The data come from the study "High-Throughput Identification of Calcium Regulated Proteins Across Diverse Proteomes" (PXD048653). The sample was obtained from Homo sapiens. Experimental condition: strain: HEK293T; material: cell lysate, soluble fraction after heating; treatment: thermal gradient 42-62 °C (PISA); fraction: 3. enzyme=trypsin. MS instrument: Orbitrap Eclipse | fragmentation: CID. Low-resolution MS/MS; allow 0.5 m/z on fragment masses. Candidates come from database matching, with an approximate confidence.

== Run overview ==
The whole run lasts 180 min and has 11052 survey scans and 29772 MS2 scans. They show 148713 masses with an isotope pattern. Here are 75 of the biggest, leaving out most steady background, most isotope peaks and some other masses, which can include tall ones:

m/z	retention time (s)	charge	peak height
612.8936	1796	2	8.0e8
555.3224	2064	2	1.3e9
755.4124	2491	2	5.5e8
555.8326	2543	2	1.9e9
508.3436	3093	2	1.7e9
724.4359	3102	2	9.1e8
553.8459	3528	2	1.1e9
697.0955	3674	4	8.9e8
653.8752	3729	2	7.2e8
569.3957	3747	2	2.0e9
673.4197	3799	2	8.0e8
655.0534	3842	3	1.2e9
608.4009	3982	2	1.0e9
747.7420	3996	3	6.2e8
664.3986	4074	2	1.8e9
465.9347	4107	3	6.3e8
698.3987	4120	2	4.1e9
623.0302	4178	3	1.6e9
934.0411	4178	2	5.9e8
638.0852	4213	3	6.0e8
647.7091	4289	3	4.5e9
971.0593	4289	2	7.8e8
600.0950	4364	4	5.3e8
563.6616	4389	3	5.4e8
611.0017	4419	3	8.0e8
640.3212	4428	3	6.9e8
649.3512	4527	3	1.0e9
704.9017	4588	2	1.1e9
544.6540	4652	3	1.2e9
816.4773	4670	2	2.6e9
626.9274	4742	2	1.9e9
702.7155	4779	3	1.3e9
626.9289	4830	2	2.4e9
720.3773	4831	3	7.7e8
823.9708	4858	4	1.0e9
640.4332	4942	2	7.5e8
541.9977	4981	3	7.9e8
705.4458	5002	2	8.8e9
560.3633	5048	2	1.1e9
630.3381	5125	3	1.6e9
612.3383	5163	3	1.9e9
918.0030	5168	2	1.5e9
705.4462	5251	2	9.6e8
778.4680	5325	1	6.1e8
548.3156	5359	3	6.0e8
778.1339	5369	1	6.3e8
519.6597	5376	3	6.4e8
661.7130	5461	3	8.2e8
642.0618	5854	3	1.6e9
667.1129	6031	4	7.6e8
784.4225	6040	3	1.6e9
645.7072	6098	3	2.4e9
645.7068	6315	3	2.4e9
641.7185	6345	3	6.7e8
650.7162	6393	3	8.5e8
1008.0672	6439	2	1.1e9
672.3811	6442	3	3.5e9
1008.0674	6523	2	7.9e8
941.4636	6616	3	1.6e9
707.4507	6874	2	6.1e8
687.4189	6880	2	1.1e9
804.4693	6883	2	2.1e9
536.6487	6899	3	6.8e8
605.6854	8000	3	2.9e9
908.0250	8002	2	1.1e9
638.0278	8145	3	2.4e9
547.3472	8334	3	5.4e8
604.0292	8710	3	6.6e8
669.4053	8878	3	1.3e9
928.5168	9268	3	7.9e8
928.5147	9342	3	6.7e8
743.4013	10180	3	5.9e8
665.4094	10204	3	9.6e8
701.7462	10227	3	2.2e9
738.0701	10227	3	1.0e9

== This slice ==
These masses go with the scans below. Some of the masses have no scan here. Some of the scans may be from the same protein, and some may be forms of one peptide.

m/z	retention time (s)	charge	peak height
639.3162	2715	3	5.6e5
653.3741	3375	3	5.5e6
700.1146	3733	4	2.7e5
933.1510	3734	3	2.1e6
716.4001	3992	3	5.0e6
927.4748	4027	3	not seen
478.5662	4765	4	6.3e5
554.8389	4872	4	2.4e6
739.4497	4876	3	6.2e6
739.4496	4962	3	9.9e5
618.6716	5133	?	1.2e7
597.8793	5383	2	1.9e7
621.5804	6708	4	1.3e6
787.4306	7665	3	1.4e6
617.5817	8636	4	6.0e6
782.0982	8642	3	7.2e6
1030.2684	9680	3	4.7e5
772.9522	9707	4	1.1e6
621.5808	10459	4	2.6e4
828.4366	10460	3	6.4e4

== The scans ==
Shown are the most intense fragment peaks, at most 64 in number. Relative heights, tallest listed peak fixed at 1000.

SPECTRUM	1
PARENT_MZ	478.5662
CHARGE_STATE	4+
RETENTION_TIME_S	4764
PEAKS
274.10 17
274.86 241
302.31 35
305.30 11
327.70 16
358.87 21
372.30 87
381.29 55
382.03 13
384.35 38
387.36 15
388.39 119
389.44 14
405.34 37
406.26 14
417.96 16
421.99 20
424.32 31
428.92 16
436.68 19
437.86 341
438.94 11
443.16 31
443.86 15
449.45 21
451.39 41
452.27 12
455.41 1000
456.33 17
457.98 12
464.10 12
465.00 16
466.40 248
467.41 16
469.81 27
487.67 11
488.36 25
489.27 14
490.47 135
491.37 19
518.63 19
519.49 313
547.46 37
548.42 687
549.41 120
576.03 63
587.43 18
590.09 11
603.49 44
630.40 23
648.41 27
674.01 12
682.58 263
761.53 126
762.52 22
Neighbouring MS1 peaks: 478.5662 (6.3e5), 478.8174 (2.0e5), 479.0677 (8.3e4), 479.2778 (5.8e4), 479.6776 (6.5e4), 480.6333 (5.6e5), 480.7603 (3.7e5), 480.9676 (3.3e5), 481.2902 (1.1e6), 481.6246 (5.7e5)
Top candidate: [TMTpro]-ELTLLGK[TMTpro]PK[TMTpro]
Confidence in the match: firm, 99%
Source protein: Transcription factor A, mitochondrial (TFAM, Q00059)
Marked peaks: 451.39 (y(1)) | 548.42 (y(2)) | 274.86 (y(2)^2) | 576.03 (y(5)^2) | 547.46 (b(2)) | 648.41 (b(3)) | 761.53 (b(4)) | 381.29 (b(4)^2) | 437.86 (b(5)^2) | 466.40 (b(6)^2) | 682.58 (b(7)^2) | 630.40 (b(3)-H2O) | 372.30 (b(4)-H2O^2) | 519.49 (y(4)^2 or a(2)) | 452.27 (y(1) M+1) | 549.41 (y(2) M+1) | 762.52 (b(4) M+1)

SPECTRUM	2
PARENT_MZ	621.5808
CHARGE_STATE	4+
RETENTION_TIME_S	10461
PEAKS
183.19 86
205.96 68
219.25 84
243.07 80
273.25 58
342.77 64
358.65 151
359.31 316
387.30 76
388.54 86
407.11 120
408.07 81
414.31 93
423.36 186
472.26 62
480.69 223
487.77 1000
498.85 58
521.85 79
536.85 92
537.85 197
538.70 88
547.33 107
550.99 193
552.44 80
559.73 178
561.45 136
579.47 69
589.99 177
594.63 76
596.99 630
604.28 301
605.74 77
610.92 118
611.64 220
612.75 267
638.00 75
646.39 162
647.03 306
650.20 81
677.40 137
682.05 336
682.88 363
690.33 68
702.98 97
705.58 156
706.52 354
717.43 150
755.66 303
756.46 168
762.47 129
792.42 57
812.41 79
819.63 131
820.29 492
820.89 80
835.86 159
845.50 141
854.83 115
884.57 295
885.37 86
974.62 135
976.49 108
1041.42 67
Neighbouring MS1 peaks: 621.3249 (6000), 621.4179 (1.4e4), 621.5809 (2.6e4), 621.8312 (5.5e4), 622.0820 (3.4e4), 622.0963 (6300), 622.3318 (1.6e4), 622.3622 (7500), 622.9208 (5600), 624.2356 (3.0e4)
Top candidate: [TMTpro]-GNQLQEFAAM[Oxidation]LM[Oxidation]PHQK[TMTpro]
Confidence in the match: firm, 99%
Source protein: COP9 signalosome complex subunit 4 (COPS4, Q9BT78)
Marked peaks: 579.47 (y(2)) | 610.92 (y(7)^2) | 646.39 (y(8)^2) | 682.05 (y(9)^2) | 755.66 (y(10)^2) | 820.29 (y(11)^2) | 604.28 (b(3)) | 717.43 (b(4)) | 845.50 (b(5)) | 974.62 (b(6)) | 487.77 (b(6)^2) | 596.99 (b(8)^2) | 762.47 (b(11)^2) | 835.86 (b(12)^2) | 561.45 (y(2)-H2O or b(7)^2)

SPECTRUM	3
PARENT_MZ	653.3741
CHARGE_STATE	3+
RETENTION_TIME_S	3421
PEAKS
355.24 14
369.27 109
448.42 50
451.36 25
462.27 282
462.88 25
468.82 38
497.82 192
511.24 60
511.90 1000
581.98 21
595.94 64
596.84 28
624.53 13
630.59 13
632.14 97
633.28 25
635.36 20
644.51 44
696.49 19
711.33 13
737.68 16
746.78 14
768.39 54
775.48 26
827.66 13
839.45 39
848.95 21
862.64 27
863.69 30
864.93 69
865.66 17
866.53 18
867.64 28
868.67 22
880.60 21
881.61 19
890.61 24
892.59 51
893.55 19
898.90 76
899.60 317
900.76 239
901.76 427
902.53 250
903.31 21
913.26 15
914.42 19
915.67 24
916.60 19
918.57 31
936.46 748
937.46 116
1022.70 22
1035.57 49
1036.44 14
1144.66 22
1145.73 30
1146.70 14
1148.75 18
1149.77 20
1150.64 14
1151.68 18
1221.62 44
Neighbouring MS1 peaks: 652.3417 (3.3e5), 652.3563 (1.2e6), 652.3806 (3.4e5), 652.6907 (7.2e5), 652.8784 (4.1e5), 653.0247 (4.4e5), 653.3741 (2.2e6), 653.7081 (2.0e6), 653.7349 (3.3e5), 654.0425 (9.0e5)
Top candidate: [TMTpro]-K[TMTpro]WVPAGGSTGFSR
Confidence in the match: firm, 99%
Source protein: Protein enabled homolog (ENAH, Q8N8S7)
Marked peaks: 711.33 (y(7)) | 768.39 (y(8)) | 839.45 (y(9)) | 936.46 (y(10)) | 468.82 (y(10)^2) | 1035.57 (y(11)) | 1221.62 (y(12)) | 369.27 (b(1)^2) | 462.27 (b(2)^2) | 1022.70 (b(3)) | 511.90 (b(3)^2) | 595.94 (b(5)^2) | 775.48 (b(10)^2) | 848.95 (b(11)^2) | 892.59 (b(12)^2) | 937.46 (y(10) M+1) | 1036.44 (y(11) M+1)

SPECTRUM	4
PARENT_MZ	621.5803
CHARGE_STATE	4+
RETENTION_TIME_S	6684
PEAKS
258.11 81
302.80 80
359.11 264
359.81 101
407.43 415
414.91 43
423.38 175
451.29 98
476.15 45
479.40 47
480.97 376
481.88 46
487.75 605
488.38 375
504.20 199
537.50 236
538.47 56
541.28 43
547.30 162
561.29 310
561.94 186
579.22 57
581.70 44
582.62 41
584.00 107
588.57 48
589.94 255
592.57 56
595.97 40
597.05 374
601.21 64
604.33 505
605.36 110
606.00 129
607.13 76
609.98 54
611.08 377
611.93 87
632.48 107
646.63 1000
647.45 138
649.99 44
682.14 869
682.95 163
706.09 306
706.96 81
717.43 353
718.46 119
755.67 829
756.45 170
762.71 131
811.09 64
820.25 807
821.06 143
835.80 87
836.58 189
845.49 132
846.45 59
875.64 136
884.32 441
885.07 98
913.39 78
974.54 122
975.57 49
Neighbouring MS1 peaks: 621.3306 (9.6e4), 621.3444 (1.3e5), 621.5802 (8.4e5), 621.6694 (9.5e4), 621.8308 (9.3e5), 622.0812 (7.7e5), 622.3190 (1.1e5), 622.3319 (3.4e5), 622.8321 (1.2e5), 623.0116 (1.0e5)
The same precursor as scan 2, but 63 min earlier. Shared peaks include scan 2's b(11)^2, b(12)^2, y(2), y(7)^2, y(8)^2, y(9)^2, y(10)^2 and y(11)^2.
Top candidate: [TMTpro]-GNQLQEFAAM[Oxidation]LM[Oxidation]PHQK[TMTpro]
Confidence in the match: firm, 99%
Source protein: COP9 signalosome complex subunit 4 (COPS4, Q9BT78)
Marked peaks: 451.29 (y(1)) | 579.22 (y(2)) | 407.43 (y(4)^2) | 480.97 (y(5)^2) | 537.50 (y(6)^2) | 611.08 (y(7)^2) | 646.63 (y(8)^2) | 682.14 (y(9)^2) | 755.67 (y(10)^2) | 504.20 (y(10)^3) | 820.25 (y(11)^2) | 547.30 (y(11)^3) | 589.94 (y(12)^3) | 476.15 (b(2)) | 604.33 (b(3)) | 717.43 (b(4)) | 845.49 (b(5)) | 974.54 (b(6)) | 597.05 (b(8)^2) | 632.48 (b(9)^2) | 706.09 (b(10)^2) | 762.71 (b(11)^2) | 835.80 (b(12)^2) | 811.09 (y(11)-H2O^2) | 561.29 (y(2)-H2O or b(7)^2) | 884.32 (y(12)^2 or b(13)^2) | 605.36 (b(3) M+1) | 718.46 (b(4) M+1) | 846.45 (b(5) M+1) | 975.57 (b(6) M+1)

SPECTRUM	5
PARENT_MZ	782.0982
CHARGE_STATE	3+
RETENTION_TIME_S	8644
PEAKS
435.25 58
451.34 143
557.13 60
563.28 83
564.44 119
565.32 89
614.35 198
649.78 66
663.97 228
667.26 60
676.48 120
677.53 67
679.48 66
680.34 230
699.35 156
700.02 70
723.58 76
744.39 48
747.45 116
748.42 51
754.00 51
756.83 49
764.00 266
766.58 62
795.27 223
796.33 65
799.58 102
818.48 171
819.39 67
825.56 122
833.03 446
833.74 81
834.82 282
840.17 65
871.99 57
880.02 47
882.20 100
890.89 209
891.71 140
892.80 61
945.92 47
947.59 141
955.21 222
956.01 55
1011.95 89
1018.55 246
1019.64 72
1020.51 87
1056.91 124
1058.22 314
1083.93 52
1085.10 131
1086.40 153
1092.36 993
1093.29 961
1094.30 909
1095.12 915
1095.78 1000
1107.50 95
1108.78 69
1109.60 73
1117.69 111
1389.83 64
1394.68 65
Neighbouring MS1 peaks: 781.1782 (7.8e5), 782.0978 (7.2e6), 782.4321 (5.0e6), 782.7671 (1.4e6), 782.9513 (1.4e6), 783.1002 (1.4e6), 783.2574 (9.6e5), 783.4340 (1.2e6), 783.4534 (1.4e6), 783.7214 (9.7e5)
Top candidate: [TMTpro]-MEDDK[TMTpro]VAEAAIQIFR
Confidence in the match: firm, 99%
Source protein: Sister chromatid cohesion protein PDS5 homolog A (PDS5A, Q29RF7)
Marked peaks: 435.25 (y(3)) | 563.28 (y(4)) | 676.48 (y(5)) | 747.45 (y(6)) | 818.48 (y(7)) | 947.59 (y(8)) | 1018.55 (y(9)) | 1117.69 (y(10)) | 833.03 (y(12)^2) | 955.21 (y(14)^2) | 680.34 (b(3)) | 795.27 (b(4)) | 614.35 (b(5)^2) | 663.97 (b(6)^2) | 699.35 (b(7)^2) | 764.00 (b(8)^2) | 799.58 (b(9)^2) | 834.82 (b(10)^2) | 1011.95 (b(13)^2) | 766.58 (y(11)-H2O^2) | 677.53 (y(5) M+1) | 748.42 (y(6) M+1) | 796.33 (b(4) M+1) | 819.39 (y(7) M+1) | 1019.64 (y(9) M+1)

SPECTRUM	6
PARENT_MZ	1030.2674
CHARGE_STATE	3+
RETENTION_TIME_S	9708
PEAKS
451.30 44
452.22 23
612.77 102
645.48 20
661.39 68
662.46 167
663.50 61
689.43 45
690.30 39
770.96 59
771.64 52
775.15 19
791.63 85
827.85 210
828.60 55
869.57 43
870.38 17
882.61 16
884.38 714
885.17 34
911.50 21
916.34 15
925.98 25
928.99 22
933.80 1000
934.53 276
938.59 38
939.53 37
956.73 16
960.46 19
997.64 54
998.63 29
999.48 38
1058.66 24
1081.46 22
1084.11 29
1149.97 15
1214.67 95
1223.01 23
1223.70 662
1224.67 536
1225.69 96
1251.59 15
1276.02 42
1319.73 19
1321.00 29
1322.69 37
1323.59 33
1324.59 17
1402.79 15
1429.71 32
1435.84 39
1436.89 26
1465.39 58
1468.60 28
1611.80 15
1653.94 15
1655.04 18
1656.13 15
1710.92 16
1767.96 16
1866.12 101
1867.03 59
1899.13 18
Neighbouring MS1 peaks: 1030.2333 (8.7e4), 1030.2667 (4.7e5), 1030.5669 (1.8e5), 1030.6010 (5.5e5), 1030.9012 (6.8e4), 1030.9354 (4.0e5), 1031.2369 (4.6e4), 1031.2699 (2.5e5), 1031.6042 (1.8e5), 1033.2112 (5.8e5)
Top candidate: [TMTpro]-FK[TMTpro]LPPGEYILVPSTFEPNK[TMTpro]
Confidence in the match: firm, 99%
Source protein: Calpain-2 catalytic subunit (CAPN2, P17655)
Marked peaks: 451.30 (y(1)) | 662.46 (y(3)) | 791.63 (y(4)) | 938.59 (y(5)) | 1223.70 (y(8)) | 612.77 (y(8)^2) | 1322.69 (y(9)) | 1435.84 (y(10)) | 997.64 (b(3)) | 689.43 (b(7)^2) | 770.96 (b(8)^2) | 1653.94 (b(9)) | 827.85 (b(9)^2) | 1866.12 (b(11)) | 933.80 (b(11)^2) | 1214.67 (b(16)^2) | 645.48 (y(3)-NH3) | 884.38 (b(10)^2 or b(2)) | 663.50 (y(3) M+1) | 998.63 (b(3) M+1) | 1224.67 (y(8) M+1) | 1323.59 (y(9) M+1) | 1436.89 (y(10) M+1) | 1655.04 (b(9) M+1) | 1867.03 (b(11) M+1)

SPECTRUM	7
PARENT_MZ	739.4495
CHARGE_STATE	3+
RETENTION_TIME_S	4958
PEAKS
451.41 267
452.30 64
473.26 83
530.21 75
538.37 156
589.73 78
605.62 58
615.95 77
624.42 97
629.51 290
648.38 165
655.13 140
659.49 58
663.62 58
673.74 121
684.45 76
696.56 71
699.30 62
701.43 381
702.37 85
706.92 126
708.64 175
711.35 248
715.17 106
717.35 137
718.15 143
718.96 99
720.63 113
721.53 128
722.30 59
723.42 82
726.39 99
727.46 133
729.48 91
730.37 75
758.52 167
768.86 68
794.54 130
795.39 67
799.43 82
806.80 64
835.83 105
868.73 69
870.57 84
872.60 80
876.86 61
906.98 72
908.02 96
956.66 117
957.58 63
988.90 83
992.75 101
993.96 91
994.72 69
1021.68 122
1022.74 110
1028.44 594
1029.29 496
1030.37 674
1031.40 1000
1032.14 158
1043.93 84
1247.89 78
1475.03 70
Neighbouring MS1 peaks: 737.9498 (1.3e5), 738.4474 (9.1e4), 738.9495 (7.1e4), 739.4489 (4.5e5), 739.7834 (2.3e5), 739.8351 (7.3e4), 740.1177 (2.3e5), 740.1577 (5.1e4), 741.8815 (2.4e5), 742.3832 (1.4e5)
Top candidate: [TMTpro]-PAGVLGAVNK[TMTpro]PLSATGR
Confidence in the match: firm, 99%
Source protein: Sister chromatid cohesion protein PDS5 homolog A (PDS5A, Q29RF7)
Marked peaks: 701.43 (y(7)) | 1247.89 (y(9)) | 624.42 (y(9)^2) | 673.74 (y(10)^2) | 1475.03 (y(12)) | 794.54 (y(13)^2) | 872.60 (y(15)^2) | 908.02 (y(16)^2) | 629.51 (b(4)) | 799.43 (b(6)) | 870.57 (b(7)) | 758.52 (b(10)^2) | 906.98 (b(13)^2) | 1021.68 (b(16)^2) | 684.45 (y(7)-NH3) | 473.26 (b(2) or y(5)-H2O) | 702.37 (y(7) M+1)

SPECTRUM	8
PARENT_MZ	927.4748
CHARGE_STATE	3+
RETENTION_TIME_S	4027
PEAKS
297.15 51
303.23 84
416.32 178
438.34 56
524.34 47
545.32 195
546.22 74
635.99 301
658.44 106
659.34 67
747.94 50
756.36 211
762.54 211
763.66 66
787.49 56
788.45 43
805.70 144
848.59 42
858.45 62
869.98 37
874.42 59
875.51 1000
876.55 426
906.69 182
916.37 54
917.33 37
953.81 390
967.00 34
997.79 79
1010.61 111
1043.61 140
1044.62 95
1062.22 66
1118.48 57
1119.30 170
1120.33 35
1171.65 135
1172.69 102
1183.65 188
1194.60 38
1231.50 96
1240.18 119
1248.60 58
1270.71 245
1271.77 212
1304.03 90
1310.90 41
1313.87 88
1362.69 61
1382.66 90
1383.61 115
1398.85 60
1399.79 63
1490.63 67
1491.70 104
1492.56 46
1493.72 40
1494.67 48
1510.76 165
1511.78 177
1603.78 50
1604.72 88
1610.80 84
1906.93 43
Top candidate: [TMTpro]-QNSQLPAQVQN[Ammonia-loss]GPSQEELEIQR
Confidence in the match: tentative, 60%
Lower-ranked matches: another sequence or form (tentative, 40%)
Source protein: Protein enabled homolog (ENAH, Q8N8S7), if the peptide is right
Marked peaks: 303.23 (y(2)) | 416.32 (y(3)) | 545.32 (y(4)) | 658.44 (y(5)) | 787.49 (y(6)) | 916.37 (y(7)) | 1382.66 (y(12)) | 1510.76 (y(13)) | 805.70 (y(14)^2) | 953.81 (y(17)^2) | 762.54 (b(4)) | 875.51 (b(5)) | 438.34 (b(5)^2) | 1043.61 (b(7)) | 1171.65 (b(8)) | 1270.71 (b(9)) | 635.99 (b(9)^2) | 1398.85 (b(10)) | 997.79 (b(16)^2) | 1062.22 (b(17)^2) | 1118.48 (b(18)^2) | 1304.03 (b(21)^2) | 858.45 (b(5)-NH3) | 546.22 (y(4) M+1) | 763.66 (b(4) M+1) | 876.55 (b(5) M+1) | 917.33 (y(7) M+1) | 1172.69 (b(8) M+1) | 1271.77 (b(9) M+1) | 1399.79 (b(10) M+1) | 1511.78 (y(13) M+1)

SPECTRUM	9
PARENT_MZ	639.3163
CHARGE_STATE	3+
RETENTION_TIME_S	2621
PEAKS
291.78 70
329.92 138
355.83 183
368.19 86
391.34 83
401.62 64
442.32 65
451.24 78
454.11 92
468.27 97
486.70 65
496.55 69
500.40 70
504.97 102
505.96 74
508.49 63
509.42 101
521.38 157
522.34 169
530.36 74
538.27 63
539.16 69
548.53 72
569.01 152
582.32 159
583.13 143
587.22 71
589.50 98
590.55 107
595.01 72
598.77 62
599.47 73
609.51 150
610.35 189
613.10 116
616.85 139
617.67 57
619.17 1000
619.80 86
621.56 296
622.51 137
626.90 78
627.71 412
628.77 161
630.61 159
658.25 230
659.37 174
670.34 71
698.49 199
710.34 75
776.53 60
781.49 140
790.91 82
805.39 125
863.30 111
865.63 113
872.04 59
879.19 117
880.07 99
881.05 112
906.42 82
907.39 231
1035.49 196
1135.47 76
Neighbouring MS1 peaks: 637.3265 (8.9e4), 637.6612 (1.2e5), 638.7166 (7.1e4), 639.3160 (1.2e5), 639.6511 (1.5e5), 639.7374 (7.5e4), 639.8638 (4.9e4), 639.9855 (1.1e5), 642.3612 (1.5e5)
Top candidate: [TMTpro]-YNQATQTFHQW[Dioxidation]R
Confidence in the match: good, 85%
Lower-ranked matches: another sequence or form (speculative, 15%)
Source protein: Protein enabled homolog (ENAH, Q8N8S7)
Marked peaks: 521.38 (y(3)) | 658.25 (y(4)) | 329.92 (y(4)^2) | 805.39 (y(5)) | 906.42 (y(6)) | 454.11 (y(6)^2) | 1135.47 (y(8)) | 468.27 (b(1)) | 582.32 (b(2)) | 710.34 (b(3)) | 781.49 (b(4)) | 698.49 (b(9)^2)

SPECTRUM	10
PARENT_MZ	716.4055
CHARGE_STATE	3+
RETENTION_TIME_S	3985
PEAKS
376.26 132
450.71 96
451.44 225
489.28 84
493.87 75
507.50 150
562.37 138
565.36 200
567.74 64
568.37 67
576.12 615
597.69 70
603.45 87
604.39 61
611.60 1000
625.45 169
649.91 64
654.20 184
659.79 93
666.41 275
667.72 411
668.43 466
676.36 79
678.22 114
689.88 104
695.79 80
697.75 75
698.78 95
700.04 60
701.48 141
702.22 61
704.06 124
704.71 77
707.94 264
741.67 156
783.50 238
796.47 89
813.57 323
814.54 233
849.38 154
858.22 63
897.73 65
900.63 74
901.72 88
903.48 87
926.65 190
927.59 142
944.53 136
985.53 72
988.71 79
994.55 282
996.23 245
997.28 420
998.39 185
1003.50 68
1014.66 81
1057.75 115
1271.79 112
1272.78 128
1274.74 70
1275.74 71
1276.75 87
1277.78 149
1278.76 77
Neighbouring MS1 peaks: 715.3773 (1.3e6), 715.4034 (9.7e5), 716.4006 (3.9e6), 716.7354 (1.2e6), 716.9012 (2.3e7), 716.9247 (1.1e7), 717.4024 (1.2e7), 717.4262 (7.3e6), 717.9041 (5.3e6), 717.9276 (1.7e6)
Top candidate: [TMTpro]-QAVHC[Carbamidomethyl]IHAIFTNK[TMTpro]
Confidence in the match: firm, 99%
Source protein: Sister chromatid cohesion protein PDS5 homolog A (PDS5A, Q29RF7)
Marked peaks: 451.44 (y(1)) | 565.36 (y(2)) | 666.41 (y(3)) | 813.57 (y(4)) | 926.65 (y(5)) | 704.71 (y(9)^2) | 858.22 (y(12)^2) | 603.45 (b(3)) | 900.63 (b(5)) | 450.71 (b(5)^2) | 507.50 (b(6)^2) | 576.12 (b(7)^2) | 611.60 (b(8)^2) | 667.72 (b(9)^2) | 741.67 (b(10)^2) | 796.47 (y(4)-NH3) | 927.59 (y(5) M+1)

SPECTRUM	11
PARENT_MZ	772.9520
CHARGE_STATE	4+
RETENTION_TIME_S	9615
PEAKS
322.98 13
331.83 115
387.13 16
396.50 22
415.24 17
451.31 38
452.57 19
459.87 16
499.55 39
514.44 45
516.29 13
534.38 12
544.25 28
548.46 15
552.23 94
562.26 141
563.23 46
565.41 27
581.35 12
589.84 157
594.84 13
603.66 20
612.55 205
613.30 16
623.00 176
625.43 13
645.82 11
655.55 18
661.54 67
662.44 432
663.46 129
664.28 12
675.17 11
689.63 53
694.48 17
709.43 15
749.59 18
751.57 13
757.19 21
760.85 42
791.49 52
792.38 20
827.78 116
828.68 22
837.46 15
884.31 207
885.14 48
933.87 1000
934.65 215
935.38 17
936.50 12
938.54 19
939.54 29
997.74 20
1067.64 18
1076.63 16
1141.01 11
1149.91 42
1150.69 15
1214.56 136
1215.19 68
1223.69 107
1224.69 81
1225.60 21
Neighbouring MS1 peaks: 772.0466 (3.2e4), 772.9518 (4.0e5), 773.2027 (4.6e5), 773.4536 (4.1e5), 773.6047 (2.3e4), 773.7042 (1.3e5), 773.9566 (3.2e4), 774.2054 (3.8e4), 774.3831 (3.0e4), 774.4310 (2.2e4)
The same neutral mass as scan 6, in a different charge state, but 2 min earlier. The peaks in common include scan 6's b(9)^2, b(11)^2, b(16)^2, y(1), y(3), y(4), y(8) and y(8)^2.
Top candidate: [TMTpro]-FK[TMTpro]LPPGEYILVPSTFEPNK[TMTpro]
Confidence in the match: firm, 99%
Source protein: Calpain-2 catalytic subunit (CAPN2, P17655)
Marked peaks: 451.31 (y(1)) | 565.41 (y(2)) | 662.44 (y(3)) | 331.83 (y(3)^2) | 791.49 (y(4)) | 396.50 (y(4)^2) | 1223.69 (y(8)) | 612.55 (y(8)^2) | 499.55 (b(3)^2) | 689.63 (b(7)^2) | 827.78 (b(9)^2) | 884.31 (b(10)^2) | 933.87 (b(11)^2) | 1149.91 (b(15)^2) | 1214.56 (b(16)^2) | 663.46 (y(3) M+1) | 792.38 (y(4) M+1) | 1224.69 (y(8) M+1)

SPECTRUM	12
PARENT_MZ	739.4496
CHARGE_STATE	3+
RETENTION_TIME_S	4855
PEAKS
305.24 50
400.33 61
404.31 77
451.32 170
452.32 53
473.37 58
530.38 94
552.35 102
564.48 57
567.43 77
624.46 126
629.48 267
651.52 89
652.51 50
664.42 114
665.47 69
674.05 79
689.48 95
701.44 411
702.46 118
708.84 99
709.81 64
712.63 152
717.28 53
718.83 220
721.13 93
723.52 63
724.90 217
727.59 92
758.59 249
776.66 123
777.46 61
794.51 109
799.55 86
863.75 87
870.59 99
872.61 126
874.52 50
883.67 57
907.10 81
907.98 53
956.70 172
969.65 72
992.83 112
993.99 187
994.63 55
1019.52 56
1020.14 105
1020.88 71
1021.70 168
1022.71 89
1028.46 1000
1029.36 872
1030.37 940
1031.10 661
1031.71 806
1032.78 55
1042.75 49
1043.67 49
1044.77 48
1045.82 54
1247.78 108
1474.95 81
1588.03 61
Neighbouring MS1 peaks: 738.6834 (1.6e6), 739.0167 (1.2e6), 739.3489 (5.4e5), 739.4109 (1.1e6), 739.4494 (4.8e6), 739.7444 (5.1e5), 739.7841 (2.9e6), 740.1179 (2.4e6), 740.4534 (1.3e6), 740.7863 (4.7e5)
Same precursor as scan 7, but 2 min earlier. Shared peaks include that scan's b(16)^2, y(7), y(9), y(9)^2, y(10)^2, y(12), y(13)^2 and y(15)^2.
Top candidate: [TMTpro]-PAGVLGAVNK[TMTpro]PLSATGR
Confidence in the match: firm, 99%
Source protein: Sister chromatid cohesion protein PDS5 homolog A (PDS5A, Q29RF7)
Marked peaks: 404.31 (y(4)) | 701.44 (y(7)) | 567.43 (y(8)^2) | 1247.78 (y(9)) | 624.46 (y(9)^2) | 674.05 (y(10)^2) | 1474.95 (y(12)) | 1588.03 (y(13)) | 794.51 (y(13)^2) | 872.61 (y(15)^2) | 530.38 (b(3)) | 629.48 (b(4)) | 799.55 (b(6)) | 870.59 (b(7)) | 969.65 (b(8)) | 758.59 (b(10)^2) | 907.10 (b(13)^2) | 1021.70 (b(16)^2) | 863.75 (b(12)^2 or y(15)-H2O^2) | 702.46 (y(7) M+1)

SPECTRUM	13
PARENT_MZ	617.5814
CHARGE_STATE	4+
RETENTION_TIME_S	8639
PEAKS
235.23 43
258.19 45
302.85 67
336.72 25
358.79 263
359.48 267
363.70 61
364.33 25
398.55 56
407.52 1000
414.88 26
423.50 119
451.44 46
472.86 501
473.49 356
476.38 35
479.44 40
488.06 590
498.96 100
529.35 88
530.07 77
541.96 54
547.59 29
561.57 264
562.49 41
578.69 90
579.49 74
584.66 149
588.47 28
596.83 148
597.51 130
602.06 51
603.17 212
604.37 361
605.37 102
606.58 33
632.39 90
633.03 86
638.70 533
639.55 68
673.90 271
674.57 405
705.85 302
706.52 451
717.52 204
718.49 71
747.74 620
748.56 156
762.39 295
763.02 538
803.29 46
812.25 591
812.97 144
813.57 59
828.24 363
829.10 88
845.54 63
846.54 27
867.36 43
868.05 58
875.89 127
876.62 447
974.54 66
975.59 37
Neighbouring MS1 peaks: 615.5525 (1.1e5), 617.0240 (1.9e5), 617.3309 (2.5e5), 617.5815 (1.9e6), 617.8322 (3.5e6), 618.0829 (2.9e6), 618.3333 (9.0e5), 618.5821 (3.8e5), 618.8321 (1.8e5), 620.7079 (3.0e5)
Against scan 4, the neutral mass is about 16.00 Da lighter. Recurring here: scan 4's b(5), b(6), b(8)^2, b(9)^2, b(10)^2, b(11)^2, y(1) and y(4)^2. Shifted by that mass, divided by the ion's charge: scan 4's b(12)^2 to 828.24, y(5)^2 to 472.86, y(6)^2 to 529.35, y(7)^2 to 603.17, y(8)^2 to 638.70.
Top candidate: [TMTpro]-GNQLQEFAAM[Oxidation]LMPHQK[TMTpro]
Confidence in the match: firm, 99%
Source protein: COP9 signalosome complex subunit 4 (COPS4, Q9BT78)
Marked peaks: 451.44 (y(1)) | 358.79 (y(3)^2) | 813.57 (y(4)) | 407.52 (y(4)^2) | 472.86 (y(5)^2) | 529.35 (y(6)^2) | 603.17 (y(7)^2) | 638.70 (y(8)^2) | 673.90 (y(9)^2) | 747.74 (y(10)^2) | 498.96 (y(10)^3) | 812.25 (y(11)^2) | 875.89 (y(12)^2) | 584.66 (y(12)^3) | 476.38 (b(2)) | 604.37 (b(3)) | 717.52 (b(4)) | 845.54 (b(5)) | 423.50 (b(5)^2) | 974.54 (b(6)) | 596.83 (b(8)^2) | 632.39 (b(9)^2) | 705.85 (b(10)^2) | 762.39 (b(11)^2) | 828.24 (b(12)^2) | 876.62 (b(13)^2) | 605.37 (b(3) M+1) | 718.49 (b(4) M+1) | 846.54 (b(5) M+1) | 975.59 (b(6) M+1)

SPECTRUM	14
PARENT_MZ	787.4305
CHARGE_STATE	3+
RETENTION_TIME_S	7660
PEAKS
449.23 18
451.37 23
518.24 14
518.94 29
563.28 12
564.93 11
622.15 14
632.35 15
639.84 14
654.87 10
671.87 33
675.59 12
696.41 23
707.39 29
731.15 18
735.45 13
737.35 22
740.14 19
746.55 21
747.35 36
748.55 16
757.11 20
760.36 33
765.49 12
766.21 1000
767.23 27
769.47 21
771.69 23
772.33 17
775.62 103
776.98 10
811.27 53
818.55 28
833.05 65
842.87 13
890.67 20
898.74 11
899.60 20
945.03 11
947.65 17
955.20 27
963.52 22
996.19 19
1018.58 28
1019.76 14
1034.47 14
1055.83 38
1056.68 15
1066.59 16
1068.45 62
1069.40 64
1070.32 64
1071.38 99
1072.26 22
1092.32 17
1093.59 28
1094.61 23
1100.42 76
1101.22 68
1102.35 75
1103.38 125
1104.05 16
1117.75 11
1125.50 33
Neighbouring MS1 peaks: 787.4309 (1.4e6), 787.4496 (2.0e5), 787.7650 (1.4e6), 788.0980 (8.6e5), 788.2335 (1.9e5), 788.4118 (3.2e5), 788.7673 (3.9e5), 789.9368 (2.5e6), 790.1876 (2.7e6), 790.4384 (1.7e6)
Compared with scan 5, the neutral mass is about 16.00 Da heavier. Shared peaks include that scan's y(6), y(7), y(9) and y(12)^2. Moved by the same mass, divided by the ion's charge: scan 5's b(3) to 696.41, b(4) to 811.27, b(6)^2 to 671.87, b(7)^2 to 707.39.
Top candidate: [TMTpro]-M[Oxidation]EDDK[TMTpro]VAEAAIQIFR
Confidence in the match: firm, 99%
Source protein: Sister chromatid cohesion protein PDS5 homolog A (PDS5A, Q29RF7)
Marked peaks: 747.35 (y(6)) | 818.55 (y(7)) | 1018.58 (y(9)) | 775.62 (y(11)^2) | 833.05 (y(12)^2) | 696.41 (b(3)) | 811.27 (b(4)) | 671.87 (b(6)^2) | 707.39 (b(7)^2) | 963.52 (b(12)^2) | 1093.59 (b(14)^2) | 748.55 (y(6) M+1) | 1019.76 (y(9) M+1)

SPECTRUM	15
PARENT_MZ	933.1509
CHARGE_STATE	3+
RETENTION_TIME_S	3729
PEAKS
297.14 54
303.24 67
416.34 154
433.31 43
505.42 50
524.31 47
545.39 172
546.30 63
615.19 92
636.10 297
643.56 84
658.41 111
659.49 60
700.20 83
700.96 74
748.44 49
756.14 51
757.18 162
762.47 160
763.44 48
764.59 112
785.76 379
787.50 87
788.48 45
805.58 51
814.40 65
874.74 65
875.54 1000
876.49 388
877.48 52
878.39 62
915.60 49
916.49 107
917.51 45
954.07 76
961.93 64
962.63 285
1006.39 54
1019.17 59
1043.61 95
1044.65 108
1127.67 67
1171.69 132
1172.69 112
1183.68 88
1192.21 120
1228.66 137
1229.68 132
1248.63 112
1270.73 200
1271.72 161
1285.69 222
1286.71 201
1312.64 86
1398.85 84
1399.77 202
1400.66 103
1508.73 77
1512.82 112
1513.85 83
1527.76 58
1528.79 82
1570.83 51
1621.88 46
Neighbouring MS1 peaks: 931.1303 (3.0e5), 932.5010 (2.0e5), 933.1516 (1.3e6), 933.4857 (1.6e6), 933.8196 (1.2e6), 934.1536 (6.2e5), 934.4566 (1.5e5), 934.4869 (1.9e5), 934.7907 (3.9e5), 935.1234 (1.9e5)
Top candidate: [TMTpro]-QNSQLPAQVQNGPSQEELEIQR
Confidence in the match: firm, 99%
Source protein: Protein enabled homolog (ENAH, Q8N8S7)
Marked peaks: 303.24 (y(2)) | 416.34 (y(3)) | 545.39 (y(4)) | 658.41 (y(5)) | 787.50 (y(6)) | 916.49 (y(7)) | 1044.65 (y(8)) | 1228.66 (y(10)) | 615.19 (y(10)^2) | 1285.69 (y(11)) | 643.56 (y(11)^2) | 1399.77 (y(12)) | 1527.76 (y(13)) | 764.59 (y(13)^2) | 961.93 (y(17)^2) | 433.31 (b(1)) | 762.47 (b(4)) | 875.54 (b(5)) | 1043.61 (b(7)) | 1171.69 (b(8)) | 1270.73 (b(9)) | 636.10 (b(9)^2) | 1398.85 (b(10)) | 1512.82 (b(11)) | 757.18 (b(11)^2) | 785.76 (b(12)^2) | 1248.63 (b(20)^2) | 1312.64 (b(21)^2) | 700.20 (y(12)^2 or b(10)^2) | 546.30 (y(4) M+1) | 659.49 (y(5) M+1) | 763.44 (b(4) M+1) | 788.48 (y(6) M+1) | 876.49 (b(5) M+1) | 917.51 (y(7) M+1) | 1172.69 (b(8) M+1) | 1229.68 (y(10) M+1) | 1271.72 (b(9) M+1) | 1286.71 (y(11) M+1) | 1400.66 (y(12) M+1) | 1513.85 (b(11) M+1)

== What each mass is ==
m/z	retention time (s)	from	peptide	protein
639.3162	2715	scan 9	[TMTpro]-YNQATQTFHQW[Dioxidation]R	ENAH
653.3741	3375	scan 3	[TMTpro]-K[TMTpro]WVPAGGSTGFSR	ENAH
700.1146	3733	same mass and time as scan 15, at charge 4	[TMTpro]-QNSQLPAQVQNGPSQEELEIQR	ENAH
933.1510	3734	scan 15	[TMTpro]-QNSQLPAQVQNGPSQEELEIQR	ENAH
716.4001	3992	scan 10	[TMTpro]-QAVHC[Carbamidomethyl]IHAIFTNK[TMTpro]	PDS5A
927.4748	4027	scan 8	[TMTpro]-QNSQLPAQVQN[Ammonia-loss]GPSQEELEIQR (uncertain)	ENAH, if the peptide is right
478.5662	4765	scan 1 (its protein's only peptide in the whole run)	[TMTpro]-ELTLLGK[TMTpro]PK[TMTpro]	TFAM (rests on one peptide)
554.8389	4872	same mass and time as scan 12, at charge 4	[TMTpro]-PAGVLGAVNK[TMTpro]PLSATGR	PDS5A
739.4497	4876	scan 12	[TMTpro]-PAGVLGAVNK[TMTpro]PLSATGR	PDS5A
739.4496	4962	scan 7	[TMTpro]-PAGVLGAVNK[TMTpro]PLSATGR	PDS5A
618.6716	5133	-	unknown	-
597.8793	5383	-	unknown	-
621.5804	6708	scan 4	[TMTpro]-GNQLQEFAAM[Oxidation]LM[Oxidation]PHQK[TMTpro]	COPS4
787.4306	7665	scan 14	[TMTpro]-M[Oxidation]EDDK[TMTpro]VAEAAIQIFR	PDS5A
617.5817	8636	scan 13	[TMTpro]-GNQLQEFAAM[Oxidation]LMPHQK[TMTpro]	COPS4
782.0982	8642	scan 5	[TMTpro]-MEDDK[TMTpro]VAEAAIQIFR	PDS5A
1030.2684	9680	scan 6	[TMTpro]-FK[TMTpro]LPPGEYILVPSTFEPNK[TMTpro]	CAPN2
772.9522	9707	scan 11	[TMTpro]-FK[TMTpro]LPPGEYILVPSTFEPNK[TMTpro]	CAPN2
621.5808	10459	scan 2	[TMTpro]-GNQLQEFAAM[Oxidation]LM[Oxidation]PHQK[TMTpro]	COPS4
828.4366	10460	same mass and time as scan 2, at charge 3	[TMTpro]-GNQLQEFAAM[Oxidation]LM[Oxidation]PHQK[TMTpro]	COPS4

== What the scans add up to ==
- Scans 3, 9 and 15: 3 peptides of Protein enabled homolog (ENAH, Q8N8S7). These scans cover residues 22-34, 70-81 and 123-144 of its 591 residues. Scan 8 may belong here too.
- Scans 5, 7, 10, 12 and 14: 3 peptides of Sister chromatid cohesion protein PDS5 homolog A (PDS5A, Q29RF7). These scans cover residues 689-703, 738-750 and 1137-1153 of its 1337 residues.